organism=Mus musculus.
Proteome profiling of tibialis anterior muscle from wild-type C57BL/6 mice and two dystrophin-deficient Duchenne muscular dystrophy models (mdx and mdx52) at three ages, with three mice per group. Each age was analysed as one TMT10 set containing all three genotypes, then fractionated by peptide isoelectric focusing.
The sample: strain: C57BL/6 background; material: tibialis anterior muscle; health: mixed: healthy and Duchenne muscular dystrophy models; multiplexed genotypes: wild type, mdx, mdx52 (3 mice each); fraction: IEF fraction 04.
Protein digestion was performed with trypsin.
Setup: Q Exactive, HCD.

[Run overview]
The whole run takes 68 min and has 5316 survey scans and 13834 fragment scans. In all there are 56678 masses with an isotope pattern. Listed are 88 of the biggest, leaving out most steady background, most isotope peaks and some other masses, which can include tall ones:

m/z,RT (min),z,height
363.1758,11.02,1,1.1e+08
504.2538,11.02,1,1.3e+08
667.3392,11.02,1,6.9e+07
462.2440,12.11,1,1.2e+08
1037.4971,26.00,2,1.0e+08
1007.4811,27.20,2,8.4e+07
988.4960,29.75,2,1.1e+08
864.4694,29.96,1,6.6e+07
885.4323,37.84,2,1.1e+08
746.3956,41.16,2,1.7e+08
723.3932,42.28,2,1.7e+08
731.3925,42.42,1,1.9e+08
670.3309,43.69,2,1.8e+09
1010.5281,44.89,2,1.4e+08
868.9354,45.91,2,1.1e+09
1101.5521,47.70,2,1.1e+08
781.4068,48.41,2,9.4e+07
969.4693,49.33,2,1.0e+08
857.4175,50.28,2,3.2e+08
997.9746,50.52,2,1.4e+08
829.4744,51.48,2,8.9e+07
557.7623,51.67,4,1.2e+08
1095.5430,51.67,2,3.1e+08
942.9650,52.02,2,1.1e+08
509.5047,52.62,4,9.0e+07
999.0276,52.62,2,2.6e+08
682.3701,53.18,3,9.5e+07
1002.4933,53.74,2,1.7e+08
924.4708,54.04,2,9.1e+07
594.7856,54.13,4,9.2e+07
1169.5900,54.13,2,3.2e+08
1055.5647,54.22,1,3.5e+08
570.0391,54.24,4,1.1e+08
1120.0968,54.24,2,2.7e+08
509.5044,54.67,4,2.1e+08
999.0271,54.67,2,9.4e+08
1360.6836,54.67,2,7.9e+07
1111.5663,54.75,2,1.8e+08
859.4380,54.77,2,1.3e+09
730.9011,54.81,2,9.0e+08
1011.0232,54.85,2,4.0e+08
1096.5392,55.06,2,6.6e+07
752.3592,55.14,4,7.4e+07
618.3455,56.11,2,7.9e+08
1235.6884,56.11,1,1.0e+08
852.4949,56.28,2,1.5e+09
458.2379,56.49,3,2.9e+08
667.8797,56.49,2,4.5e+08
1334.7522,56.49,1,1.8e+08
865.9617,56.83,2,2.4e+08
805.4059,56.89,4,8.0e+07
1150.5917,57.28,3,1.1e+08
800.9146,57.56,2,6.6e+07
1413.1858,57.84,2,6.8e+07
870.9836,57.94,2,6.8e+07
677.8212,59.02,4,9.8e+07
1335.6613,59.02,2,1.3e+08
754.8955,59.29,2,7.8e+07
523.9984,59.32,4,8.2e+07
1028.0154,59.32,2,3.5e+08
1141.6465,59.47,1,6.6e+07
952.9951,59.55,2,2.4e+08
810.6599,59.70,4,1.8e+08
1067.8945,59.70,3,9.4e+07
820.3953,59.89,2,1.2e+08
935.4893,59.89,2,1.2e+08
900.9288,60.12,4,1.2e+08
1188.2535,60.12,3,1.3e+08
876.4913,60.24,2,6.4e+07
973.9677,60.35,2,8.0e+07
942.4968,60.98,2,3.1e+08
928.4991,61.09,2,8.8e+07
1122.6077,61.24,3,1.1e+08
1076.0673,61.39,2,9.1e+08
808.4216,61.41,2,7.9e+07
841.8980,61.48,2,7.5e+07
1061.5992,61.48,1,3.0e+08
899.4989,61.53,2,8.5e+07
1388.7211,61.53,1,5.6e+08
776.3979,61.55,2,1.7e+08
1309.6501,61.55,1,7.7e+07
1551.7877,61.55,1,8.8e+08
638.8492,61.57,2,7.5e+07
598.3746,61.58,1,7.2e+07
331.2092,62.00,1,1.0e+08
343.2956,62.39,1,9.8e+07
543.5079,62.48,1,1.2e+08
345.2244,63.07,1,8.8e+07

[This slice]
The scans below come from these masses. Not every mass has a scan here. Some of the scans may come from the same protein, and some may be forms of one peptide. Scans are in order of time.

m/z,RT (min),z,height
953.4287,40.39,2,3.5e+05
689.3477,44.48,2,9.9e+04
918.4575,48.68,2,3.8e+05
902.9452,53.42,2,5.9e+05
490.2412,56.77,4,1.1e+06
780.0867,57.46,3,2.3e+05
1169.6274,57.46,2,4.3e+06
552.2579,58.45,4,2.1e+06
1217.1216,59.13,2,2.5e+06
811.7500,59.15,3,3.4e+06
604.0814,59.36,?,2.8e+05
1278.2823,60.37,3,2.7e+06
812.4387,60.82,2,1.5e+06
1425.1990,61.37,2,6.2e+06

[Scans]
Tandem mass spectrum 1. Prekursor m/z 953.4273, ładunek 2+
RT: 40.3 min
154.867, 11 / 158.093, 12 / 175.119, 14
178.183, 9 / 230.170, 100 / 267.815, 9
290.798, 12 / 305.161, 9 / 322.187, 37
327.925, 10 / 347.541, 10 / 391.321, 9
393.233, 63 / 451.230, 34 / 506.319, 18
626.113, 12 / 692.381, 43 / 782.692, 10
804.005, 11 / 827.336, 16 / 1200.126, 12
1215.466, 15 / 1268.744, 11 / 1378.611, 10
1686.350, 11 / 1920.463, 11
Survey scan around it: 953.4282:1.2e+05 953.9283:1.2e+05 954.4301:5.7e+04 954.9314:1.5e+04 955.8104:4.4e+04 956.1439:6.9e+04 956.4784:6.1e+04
Call: (tmt)-YLADGGSADTC(cam)DEFR 99%
Matched peaks:
| m/z | ion |
|---|---|
| 158.093 | y1-NH3 |
| 175.119 | y1 |
| 230.170 | intact tag |
| 305.161 | y2-NH3 |
| 322.187 | y2 |
| 393.233 | b1 |
| 451.230 | y3 |
| 506.319 | b2 |
| 692.381 | b4 |
| 827.336 | y6 |

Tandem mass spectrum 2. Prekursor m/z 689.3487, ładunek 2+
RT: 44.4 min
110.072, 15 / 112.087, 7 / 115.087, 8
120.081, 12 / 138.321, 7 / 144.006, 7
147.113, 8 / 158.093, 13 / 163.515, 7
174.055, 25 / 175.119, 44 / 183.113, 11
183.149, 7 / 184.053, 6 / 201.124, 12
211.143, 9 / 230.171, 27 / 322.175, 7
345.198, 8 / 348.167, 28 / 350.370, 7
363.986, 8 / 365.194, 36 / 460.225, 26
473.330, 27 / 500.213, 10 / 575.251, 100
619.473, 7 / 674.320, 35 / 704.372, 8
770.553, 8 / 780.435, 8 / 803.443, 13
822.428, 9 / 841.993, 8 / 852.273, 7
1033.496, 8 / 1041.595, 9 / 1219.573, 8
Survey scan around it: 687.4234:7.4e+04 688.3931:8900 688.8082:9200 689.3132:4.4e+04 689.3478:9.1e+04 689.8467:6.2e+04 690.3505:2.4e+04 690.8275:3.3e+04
Call: (tmt)-DDDVPLEW(kyn)R 90%
Matched peaks:
| m/z | ion |
|---|---|
| 112.087 | imm(R-NH3) |
| 158.093 | y1-NH3 |
| 175.119 | y1 |
| 183.149 | int. PL-CO |
| 211.143 | int. PL |
| 230.171 | intact tag |
| 345.198 | b1 |
| 348.167 | y2-NH3 |
| 365.194 | y2 |
| 460.225 | b2 |
| 575.251 | b3 |
| 674.320 | b4 |
| 704.372 | y5 |
| 803.443 | y6 |
| 1033.496 | y8 |

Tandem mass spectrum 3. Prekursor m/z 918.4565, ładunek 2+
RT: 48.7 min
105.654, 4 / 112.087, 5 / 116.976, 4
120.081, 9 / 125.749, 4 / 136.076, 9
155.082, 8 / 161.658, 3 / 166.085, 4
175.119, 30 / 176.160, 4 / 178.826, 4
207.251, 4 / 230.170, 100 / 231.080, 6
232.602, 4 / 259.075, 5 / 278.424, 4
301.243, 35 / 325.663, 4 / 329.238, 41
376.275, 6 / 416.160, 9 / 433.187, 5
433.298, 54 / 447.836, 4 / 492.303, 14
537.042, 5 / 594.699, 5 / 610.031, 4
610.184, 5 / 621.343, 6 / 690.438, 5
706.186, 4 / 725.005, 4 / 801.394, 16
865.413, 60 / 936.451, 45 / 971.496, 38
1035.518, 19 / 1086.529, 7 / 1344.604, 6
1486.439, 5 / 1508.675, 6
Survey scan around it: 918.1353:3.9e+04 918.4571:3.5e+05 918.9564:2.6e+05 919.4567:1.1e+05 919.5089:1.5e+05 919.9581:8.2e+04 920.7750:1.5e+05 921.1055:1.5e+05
Call: none found

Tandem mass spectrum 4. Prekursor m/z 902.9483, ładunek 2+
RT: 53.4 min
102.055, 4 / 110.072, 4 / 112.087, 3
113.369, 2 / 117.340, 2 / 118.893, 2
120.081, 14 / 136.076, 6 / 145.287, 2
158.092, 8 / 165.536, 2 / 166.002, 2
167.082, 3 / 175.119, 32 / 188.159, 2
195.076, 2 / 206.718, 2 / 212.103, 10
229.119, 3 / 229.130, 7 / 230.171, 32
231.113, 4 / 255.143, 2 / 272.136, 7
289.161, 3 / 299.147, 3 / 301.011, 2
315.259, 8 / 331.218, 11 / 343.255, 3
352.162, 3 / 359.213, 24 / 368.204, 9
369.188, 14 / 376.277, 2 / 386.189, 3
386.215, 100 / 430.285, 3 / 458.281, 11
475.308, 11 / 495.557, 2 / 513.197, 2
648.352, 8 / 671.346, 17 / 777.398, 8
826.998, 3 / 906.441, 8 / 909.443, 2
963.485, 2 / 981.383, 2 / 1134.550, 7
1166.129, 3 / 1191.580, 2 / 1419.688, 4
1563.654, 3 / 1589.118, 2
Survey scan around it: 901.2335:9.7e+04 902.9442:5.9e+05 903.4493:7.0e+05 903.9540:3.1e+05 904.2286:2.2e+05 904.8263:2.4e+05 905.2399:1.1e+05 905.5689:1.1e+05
Call: (tmt)-EVW(kyn)EELDGLDPNR 90%
Matched peaks:
| m/z | ion |
|---|---|
| 102.055 | imm(E) |
| 112.087 | imm(R-NH3) |
| 158.092 | y1-NH3 |
| 175.119 | y1 |
| 212.103 | int. PN |
| 229.119 | int. LD |
| 230.171 | intact tag |
| 272.136 | y2-NH3 |
| 289.161 | y2 |
| 331.218 | a1 |
| 359.213 | b1 |
| 368.204 | y3-H2O |
| 369.188 | y3-NH3 |
| 386.215 | y3 |
| 430.285 | a2 |
| 458.281 | b2 |
| 648.352 | b3 |
| 671.346 | y6 |
| 777.398 | b4 |
| 906.441 | b5 |
| 1134.550 | b7 |
| 1191.580 | b8 |
| 1419.688 | b10 |

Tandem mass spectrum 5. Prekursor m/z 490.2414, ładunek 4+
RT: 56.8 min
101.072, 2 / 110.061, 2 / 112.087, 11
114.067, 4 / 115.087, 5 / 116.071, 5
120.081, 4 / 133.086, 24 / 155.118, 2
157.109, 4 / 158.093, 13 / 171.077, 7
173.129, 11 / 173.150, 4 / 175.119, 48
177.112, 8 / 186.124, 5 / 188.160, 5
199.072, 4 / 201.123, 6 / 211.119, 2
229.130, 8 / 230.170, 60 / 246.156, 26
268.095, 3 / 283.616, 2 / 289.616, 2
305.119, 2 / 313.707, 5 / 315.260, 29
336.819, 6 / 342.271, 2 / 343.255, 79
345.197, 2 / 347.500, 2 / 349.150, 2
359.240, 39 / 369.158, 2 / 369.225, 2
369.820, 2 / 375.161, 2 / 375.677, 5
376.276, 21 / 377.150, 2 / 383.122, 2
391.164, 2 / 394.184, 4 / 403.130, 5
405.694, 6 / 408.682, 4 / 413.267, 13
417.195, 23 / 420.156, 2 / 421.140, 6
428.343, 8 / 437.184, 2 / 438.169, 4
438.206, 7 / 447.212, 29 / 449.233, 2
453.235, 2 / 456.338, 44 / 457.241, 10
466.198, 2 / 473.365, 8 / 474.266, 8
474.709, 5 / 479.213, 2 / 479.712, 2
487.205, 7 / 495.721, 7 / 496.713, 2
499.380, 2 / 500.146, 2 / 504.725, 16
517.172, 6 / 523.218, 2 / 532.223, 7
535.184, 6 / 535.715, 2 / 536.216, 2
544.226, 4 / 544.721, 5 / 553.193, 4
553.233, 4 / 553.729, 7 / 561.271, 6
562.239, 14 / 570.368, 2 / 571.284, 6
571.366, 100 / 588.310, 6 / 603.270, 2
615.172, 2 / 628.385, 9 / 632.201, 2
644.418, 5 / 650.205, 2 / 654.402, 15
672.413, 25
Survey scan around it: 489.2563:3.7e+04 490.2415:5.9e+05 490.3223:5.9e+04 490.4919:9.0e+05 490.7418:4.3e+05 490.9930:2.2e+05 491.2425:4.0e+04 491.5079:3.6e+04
Call: no reliable match

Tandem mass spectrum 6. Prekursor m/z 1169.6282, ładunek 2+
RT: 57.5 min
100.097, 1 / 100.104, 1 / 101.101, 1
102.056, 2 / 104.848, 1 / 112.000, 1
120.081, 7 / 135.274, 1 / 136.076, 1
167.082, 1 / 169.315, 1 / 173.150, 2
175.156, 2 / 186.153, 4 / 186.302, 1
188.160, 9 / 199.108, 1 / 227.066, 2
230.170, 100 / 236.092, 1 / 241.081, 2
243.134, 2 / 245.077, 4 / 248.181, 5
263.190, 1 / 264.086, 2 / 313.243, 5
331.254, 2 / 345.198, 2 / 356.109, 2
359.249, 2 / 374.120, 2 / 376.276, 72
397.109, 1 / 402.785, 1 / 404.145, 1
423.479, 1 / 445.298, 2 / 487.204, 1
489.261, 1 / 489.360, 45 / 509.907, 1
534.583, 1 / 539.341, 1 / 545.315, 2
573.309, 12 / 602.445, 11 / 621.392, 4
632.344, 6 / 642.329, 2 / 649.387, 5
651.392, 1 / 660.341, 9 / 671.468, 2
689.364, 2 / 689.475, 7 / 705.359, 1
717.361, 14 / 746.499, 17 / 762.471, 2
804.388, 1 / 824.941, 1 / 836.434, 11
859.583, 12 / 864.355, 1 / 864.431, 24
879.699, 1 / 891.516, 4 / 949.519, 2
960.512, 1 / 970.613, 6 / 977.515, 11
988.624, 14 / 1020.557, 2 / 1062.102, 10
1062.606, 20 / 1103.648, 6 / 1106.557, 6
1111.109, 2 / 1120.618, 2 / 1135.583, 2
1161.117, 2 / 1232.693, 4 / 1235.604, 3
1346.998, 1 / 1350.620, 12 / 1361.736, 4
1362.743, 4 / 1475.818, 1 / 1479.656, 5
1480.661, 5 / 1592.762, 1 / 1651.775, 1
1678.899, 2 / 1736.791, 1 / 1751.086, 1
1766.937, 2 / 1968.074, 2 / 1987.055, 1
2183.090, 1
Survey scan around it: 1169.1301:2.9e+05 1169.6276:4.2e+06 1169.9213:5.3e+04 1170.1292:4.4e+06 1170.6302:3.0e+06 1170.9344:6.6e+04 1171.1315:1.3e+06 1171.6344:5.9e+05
Call: (tmt)-DK(succ)SGFIEEDELGSILK(tmt) 90%
Matched peaks:
| m/z | ion |
|---|---|
| 102.056 | imm(E) |
| 120.081 | imm(F) |
| 227.066 | int. ED-H2O |
| 230.170 | intact tag |
| 243.134 | int. IE |
| 245.077 | int. ED |
| 345.198 | b1 |
| 356.109 | int. EED-H2O |
| 359.249 | y1-NH3 |
| 374.120 | int. EED |
| 376.276 | y1 |
| 487.204 | int. IEED |
| 489.360 | y2 |
| 545.315 | a2 |
| 573.309 | b2 |
| 602.445 | y3 |
| 632.344 | a3 |
| 642.329 | b3-H2O |
| 660.341 | b3 |
| 671.468 | y4-H2O |
| 689.364 | a4 |
| 689.475 | y4 |
| 717.361 | b4 |
| 746.499 | y5 |
| 836.434 | a5 |
| 859.583 | y6 |
| 864.431 | b5 |
| 949.519 | a6 |
| 970.613 | y7-H2O |
| 977.515 | b6 |
| 988.624 | y7 |
| 1103.648 | y8 |
| 1106.557 | b7 |
| 1161.117 | precursor-NH3++ |
| 1232.693 | y9 |
| 1235.604 | b8 |
| 1350.620 | b9 |
| 1361.736 | y10 |
| 1362.743 | y10 iso1 |
| 1479.656 | b10 |
| 1480.661 | b10 iso1 |
| 1592.762 | b11 |
| 1678.899 | y13 |
| 1736.791 | b13 |

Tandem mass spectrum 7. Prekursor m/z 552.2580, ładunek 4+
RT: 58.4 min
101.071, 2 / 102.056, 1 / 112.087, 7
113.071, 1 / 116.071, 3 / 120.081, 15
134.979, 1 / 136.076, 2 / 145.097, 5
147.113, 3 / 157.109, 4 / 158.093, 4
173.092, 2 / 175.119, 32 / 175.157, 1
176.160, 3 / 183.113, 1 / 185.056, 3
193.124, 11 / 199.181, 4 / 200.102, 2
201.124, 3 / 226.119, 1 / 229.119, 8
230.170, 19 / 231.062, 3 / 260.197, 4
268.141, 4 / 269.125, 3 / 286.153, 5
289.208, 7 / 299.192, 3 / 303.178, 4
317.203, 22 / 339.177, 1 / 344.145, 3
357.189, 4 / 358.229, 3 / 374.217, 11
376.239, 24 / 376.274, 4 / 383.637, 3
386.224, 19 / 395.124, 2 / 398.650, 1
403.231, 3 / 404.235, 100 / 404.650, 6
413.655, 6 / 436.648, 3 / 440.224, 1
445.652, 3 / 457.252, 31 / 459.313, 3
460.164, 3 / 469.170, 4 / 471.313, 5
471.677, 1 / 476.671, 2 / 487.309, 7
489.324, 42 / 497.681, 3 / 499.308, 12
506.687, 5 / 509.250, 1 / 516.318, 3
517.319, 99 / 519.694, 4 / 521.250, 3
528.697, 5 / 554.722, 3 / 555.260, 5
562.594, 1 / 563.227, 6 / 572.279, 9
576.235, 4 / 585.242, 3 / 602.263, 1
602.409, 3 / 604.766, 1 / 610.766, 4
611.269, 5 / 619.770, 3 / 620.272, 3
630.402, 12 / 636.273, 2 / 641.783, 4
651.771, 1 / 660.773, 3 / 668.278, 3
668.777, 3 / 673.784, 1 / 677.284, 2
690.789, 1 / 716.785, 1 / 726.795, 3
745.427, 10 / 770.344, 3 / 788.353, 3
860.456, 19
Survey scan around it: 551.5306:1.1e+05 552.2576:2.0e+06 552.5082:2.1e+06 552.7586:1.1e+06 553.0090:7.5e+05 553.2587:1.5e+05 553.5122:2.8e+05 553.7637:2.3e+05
Call: (tmt)-SSLLDDLLTESEDM(ox)AQR and a calcium ion in place of two protons (+37.947 Da), position not fixed by the fragments 90%
Matched peaks:
| m/z | ion |
|---|---|
| 101.071 | imm(Q) |
| 102.056 | imm(E) |
| 112.087 | imm(R-NH3) |
| 157.109 | y1-H2O |
| 158.093 | y1-NH3 |
| 175.119 | y1 |
| 183.113 | int. SL-H2O |
| 200.102 | int. AQ |
| 201.124 | int. SL |
| 229.119 | int. LD |
| 230.170 | intact tag |
| 231.062 | int. DD |
| 286.153 | y2-NH3 |
| 289.208 | a1 |
| 303.178 | y2 |
| 317.203 | b1 |
| 344.145 | int. LDD |
| 357.189 | y3-NH3 |
| 374.217 | y3 |
| 376.239 | a2 |
| 386.224 | b2-H2O |
| 404.235 | b2 |
| 413.655 | y7-CH4SO++ |
| 436.648 | y7-H2O++ |
| 445.652 | y7++ |
| 457.252 | y4-CH4SO |
| 489.324 | a3 |
| 499.308 | b3-H2O |
| 517.319 | b3 |
| 521.250 | y4 |
| 572.279 | y5-CH4SO |
| 602.409 | a4 |
| 630.402 | b4 |
| 636.273 | y5 |
| 641.783 | y11-CH4SO++ |
| 673.784 | y11++ |
| 745.427 | b5 |
| 860.456 | b6 |

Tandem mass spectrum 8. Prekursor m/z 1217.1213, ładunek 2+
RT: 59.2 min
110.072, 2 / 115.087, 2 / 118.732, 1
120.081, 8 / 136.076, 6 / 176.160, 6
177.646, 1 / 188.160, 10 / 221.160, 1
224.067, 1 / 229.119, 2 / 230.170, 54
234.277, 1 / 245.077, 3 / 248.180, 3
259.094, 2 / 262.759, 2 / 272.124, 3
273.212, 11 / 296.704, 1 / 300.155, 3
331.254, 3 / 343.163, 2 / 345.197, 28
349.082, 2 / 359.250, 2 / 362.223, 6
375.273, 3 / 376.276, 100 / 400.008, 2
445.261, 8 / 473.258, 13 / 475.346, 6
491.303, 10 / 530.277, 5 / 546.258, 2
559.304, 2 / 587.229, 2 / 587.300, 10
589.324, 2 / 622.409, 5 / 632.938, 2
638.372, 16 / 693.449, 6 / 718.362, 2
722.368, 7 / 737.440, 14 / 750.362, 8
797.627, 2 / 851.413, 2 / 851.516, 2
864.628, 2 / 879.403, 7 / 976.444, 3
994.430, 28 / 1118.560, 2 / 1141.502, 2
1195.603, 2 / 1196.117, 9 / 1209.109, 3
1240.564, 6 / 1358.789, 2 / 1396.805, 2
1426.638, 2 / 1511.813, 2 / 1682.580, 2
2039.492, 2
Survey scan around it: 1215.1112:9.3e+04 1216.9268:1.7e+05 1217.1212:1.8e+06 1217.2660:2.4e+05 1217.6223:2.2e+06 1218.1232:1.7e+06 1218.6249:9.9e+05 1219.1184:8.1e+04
Call: (tmt)-DQGGYEDFVEGLRVFDK(tmt) picked at isotope +1 90%
Matched peaks:
| m/z | ion |
|---|---|
| 120.081 | imm(F) |
| 136.076 | imm(Y) |
| 229.119 | int. VE |
| 230.170 | intact tag |
| 245.077 | int. ED |
| 300.155 | int. EGL |
| 345.197 | b1 |
| 359.250 | y1-NH3 |
| 376.276 | y1 |
| 445.261 | a2 |
| 473.258 | b2 |
| 491.303 | y2 |
| 530.277 | b3 |
| 559.304 | a4 |
| 587.300 | b4 |
| 638.372 | y3 |
| 722.368 | a5 |
| 737.440 | y4 |
| 750.362 | b5 |
| 851.413 | a6 |
| 879.403 | b6 |
| 994.430 | b7 |
| 1141.502 | b8 |
| 1240.564 | b9 |
| 1426.638 | b11 |

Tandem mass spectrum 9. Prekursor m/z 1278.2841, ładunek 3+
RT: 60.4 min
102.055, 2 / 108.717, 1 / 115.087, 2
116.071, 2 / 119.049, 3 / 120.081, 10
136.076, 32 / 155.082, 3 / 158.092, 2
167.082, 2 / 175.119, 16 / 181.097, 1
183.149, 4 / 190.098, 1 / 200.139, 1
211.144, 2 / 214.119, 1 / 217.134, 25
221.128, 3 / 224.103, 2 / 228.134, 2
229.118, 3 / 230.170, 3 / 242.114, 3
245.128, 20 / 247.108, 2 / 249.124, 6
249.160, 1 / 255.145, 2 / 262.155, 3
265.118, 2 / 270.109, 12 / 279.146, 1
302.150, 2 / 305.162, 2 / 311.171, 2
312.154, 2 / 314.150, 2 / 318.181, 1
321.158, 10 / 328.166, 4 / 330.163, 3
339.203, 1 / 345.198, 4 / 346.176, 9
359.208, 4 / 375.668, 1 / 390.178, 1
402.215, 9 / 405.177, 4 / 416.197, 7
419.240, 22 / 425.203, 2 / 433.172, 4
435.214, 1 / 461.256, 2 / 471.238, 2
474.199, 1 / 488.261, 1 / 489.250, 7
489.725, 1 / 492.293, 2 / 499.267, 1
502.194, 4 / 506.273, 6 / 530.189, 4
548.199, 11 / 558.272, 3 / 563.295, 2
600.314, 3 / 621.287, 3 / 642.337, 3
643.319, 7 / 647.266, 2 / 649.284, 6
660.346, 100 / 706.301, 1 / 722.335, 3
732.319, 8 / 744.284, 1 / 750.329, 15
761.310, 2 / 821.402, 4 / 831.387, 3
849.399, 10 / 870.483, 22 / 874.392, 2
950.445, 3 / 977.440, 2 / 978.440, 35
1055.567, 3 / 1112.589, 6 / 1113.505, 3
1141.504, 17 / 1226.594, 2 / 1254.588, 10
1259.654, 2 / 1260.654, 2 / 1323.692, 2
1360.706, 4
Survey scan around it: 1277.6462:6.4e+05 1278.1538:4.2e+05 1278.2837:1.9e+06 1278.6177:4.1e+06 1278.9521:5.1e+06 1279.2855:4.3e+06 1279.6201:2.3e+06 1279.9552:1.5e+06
Call: (tmt)-DGSC(cam)TVEYIPFTPGDYDVNITFGGQPIPGSPFR 99%
Matched peaks:
| m/z | ion |
|---|---|
| 102.055 | imm(E) |
| 120.081 | imm(F) |
| 136.076 | imm(Y) |
| 155.082 | int. PG |
| 158.092 | y1-NH3 |
| 175.119 | y1 |
| 183.149 | int. IP-CO |
| 200.139 | int. NI-CO |
| 211.144 | int. IP |
| 214.119 | int. VN |
| 221.128 | int. FT-CO |
| 224.103 | int. PGS-H2O |
| 228.134 | int. NI |
| 229.118 | int. VE |
| 230.170 | intact tag |
| 242.114 | int. PGS |
| 245.128 | y4-NH3++ |
| 249.124 | int. FT |
| 270.109 | int. PGD |
| 305.162 | y2-NH3 |
| 312.154 | int. TVE-H2O |
| 328.166 | int. PFT-H2O |
| 330.163 | int. TVE |
| 339.203 | int. QPI |
| 345.198 | b1 |
| 346.176 | int. PFT |
| 390.178 | int. FGGQ |
| 402.215 | b2 |
| 419.240 | y3 |
| 433.172 | int. PGDY |
| 461.256 | a3 |
| 471.238 | b3-H2O |
| 488.261 | y4-H2O |
| 489.250 | b3 |
| 506.273 | y4 |
| 548.199 | int. PGDYD |
| 563.295 | y5 |
| 621.287 | a4 |
| 642.337 | y6-H2O |
| 643.319 | y6-NH3 |
| 647.266 | int. PGDYDV |
| 649.284 | b4 |
| 660.346 | y6 |
| 722.335 | a5 |
| 732.319 | b5-H2O |
| 750.329 | b5 |
| 821.402 | a6 |
| 831.387 | b6-H2O |
| 849.399 | b6 |
| 870.483 | y8 |
| 950.445 | a7 |
| 978.440 | b7 |
| 1055.567 | y10 |
| 1112.589 | y11 |
| 1113.505 | a8 |
| 1141.504 | b8 |
| 1226.594 | a9 |
| 1254.588 | b9 |
| 1259.654 | y12 |
| 1260.654 | y12 iso1 |
| 1360.706 | y13 |

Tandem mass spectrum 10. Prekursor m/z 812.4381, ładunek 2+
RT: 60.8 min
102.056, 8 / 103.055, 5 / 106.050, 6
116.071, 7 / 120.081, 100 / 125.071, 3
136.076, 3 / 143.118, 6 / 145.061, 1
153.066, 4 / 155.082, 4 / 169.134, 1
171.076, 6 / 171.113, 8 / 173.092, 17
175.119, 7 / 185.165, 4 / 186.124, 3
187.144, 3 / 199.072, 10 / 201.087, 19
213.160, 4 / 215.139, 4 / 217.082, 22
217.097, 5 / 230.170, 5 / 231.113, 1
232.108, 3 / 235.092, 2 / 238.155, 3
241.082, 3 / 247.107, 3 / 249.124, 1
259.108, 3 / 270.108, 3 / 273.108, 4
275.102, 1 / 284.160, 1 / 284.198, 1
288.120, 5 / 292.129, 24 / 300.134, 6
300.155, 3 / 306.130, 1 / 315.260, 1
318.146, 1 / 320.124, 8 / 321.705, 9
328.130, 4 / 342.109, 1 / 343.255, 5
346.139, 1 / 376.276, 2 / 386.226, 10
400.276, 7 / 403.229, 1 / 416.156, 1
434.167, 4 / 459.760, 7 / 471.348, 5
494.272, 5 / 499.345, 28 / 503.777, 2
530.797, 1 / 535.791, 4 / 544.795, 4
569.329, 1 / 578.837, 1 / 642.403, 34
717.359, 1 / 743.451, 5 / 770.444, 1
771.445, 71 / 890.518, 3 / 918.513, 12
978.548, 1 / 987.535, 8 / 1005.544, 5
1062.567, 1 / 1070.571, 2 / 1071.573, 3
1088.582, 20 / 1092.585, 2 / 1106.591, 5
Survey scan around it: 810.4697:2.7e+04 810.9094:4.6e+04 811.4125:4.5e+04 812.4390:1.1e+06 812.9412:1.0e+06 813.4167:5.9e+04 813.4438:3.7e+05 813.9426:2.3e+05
Call: (tmt)-IGVE(me)EFSTLVAES 90%
Matched peaks:
| m/z | ion |
|---|---|
| 102.056 | imm(E) |
| 106.050 | y1 |
| 120.081 | imm(F) |
| 143.118 | int. VA-CO |
| 171.113 | int. VA |
| 173.092 | int. AE-CO |
| 185.165 | int. LV-CO |
| 187.144 | int. TL-CO |
| 201.087 | int. AE |
| 213.160 | int. LV |
| 215.139 | int. TL |
| 217.082 | y2-H2O |
| 230.170 | intact tag |
| 235.092 | y2 |
| 273.108 | int. E(me)E |
| 284.198 | int. LVA |
| 288.120 | y3-H2O |
| 300.155 | int. GVE(me) |
| 306.130 | y3 |
| 315.260 | a1 |
| 343.255 | b1 |
| 400.276 | b2 |
| 471.348 | a3 |
| 499.345 | b3 |
| 642.403 | b4 |
| 743.451 | a5 |
| 771.445 | b5 |
| 890.518 | a6 |
| 918.513 | b6 |
| 987.535 | b7-H2O |
| 1005.544 | b7 |
| 1088.582 | b8-H2O |
| 1106.591 | b8 |

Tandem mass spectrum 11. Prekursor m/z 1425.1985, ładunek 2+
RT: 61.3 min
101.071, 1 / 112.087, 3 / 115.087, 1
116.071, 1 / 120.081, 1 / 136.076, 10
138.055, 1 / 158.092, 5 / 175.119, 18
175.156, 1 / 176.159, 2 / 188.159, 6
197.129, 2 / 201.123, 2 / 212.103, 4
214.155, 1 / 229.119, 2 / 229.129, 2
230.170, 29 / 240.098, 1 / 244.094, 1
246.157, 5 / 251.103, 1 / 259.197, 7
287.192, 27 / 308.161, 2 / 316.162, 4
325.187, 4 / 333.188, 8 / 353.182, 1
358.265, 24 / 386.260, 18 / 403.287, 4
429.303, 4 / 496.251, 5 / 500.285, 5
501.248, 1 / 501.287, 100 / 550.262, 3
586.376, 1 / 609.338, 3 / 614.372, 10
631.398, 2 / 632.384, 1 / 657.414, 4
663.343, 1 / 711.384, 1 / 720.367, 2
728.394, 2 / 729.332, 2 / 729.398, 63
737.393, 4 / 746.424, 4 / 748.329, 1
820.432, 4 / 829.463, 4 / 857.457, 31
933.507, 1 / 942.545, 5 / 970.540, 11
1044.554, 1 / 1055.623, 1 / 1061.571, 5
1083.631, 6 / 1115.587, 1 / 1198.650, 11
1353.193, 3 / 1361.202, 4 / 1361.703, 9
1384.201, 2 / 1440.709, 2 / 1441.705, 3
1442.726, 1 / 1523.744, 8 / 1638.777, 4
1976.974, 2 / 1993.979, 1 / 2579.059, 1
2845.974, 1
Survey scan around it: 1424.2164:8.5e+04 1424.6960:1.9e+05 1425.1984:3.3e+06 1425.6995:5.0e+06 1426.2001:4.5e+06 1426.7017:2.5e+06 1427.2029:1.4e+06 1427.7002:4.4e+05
Call: (tmt)-GVDLDQLLDM(ox)SYEQLM(ox)QLYSAR 99%
Matched peaks:
| m/z | ion |
|---|---|
| 101.071 | imm(Q) |
| 112.087 | imm(R-NH3) |
| 136.076 | imm(Y) |
| 158.092 | y1-NH3 |
| 175.119 | y1 |
| 201.123 | int. DL-CO |
| 229.119 | int. DL |
| 229.129 | y2-NH3 |
| 230.170 | intact tag |
| 244.094 | int. DQ |
| 246.157 | y2 |
| 251.103 | int. SY |
| 259.197 | a1 |
| 287.192 | b1 |
| 316.162 | y3-NH3 |
| 333.188 | y3 |
| 358.265 | a2 |
| 386.260 | b2 |
| 496.251 | y4 |
| 501.287 | b3 |
| 586.376 | a4 |
| 609.338 | y5 |
| 614.372 | b4 |
| 711.384 | b5-H2O |
| 720.367 | y6-NH3 |
| 729.398 | b5 |
| 737.393 | y6 |
| 820.432 | y7-CH4SO |
| 829.463 | a6 |
| 857.457 | b6 |
| 942.545 | a7 |
| 970.540 | b7 |
| 1061.571 | y9-CH4SO |
| 1083.631 | b8 |
| 1198.650 | b9 |
| 1440.709 | y12-CH4SO |

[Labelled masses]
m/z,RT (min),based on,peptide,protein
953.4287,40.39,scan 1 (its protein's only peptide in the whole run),(tmt)-YLADGGSADTC(cam)DEFR,Ankrd2 (rests on one peptide)
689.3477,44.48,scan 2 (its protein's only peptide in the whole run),(tmt)-DDDVPLEW(kyn)R,Papss2 (rests on one peptide)
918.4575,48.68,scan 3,unknown,-
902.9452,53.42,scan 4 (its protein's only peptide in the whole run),(tmt)-EVW(kyn)EELDGLDPNR,Nucb1 (rests on one peptide)
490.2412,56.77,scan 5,unknown,-
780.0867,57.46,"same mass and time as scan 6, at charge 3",(tmt)-DK(succ)SGFIEEDELGSILK(tmt),Pvalb
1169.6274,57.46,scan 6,(tmt)-DK(succ)SGFIEEDELGSILK(tmt),Pvalb
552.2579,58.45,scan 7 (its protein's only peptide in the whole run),"(tmt)-SSLLDDLLTESEDM(ox)AQR, carrying a calcium ion in place of two protons (+37.947 Da) at an undetermined site",Dnm1l (rests on one peptide)
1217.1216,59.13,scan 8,(tmt)-DQGGYEDFVEGLRVFDK(tmt) picked at isotope +1,Myl1
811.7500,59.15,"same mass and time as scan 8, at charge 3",(tmt)-DQGGYEDFVEGLRVFDK(tmt) picked at isotope +1,Myl1
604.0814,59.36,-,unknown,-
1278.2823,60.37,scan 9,(tmt)-DGSC(cam)TVEYIPFTPGDYDVNITFGGQPIPGSPFR,Flnc
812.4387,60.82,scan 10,(tmt)-IGVE(me)EFSTLVAES,Pvalb
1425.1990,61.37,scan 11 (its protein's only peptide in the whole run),(tmt)-GVDLDQLLDM(ox)SYEQLM(ox)QLYSAR,Rps15 (rests on one peptide)

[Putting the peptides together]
- Scans 6 and 10: 2 peptides of Parvalbumin alpha (Pvalb, P32848). These scans cover residues 54-69 and 98-110 of its 110 residues.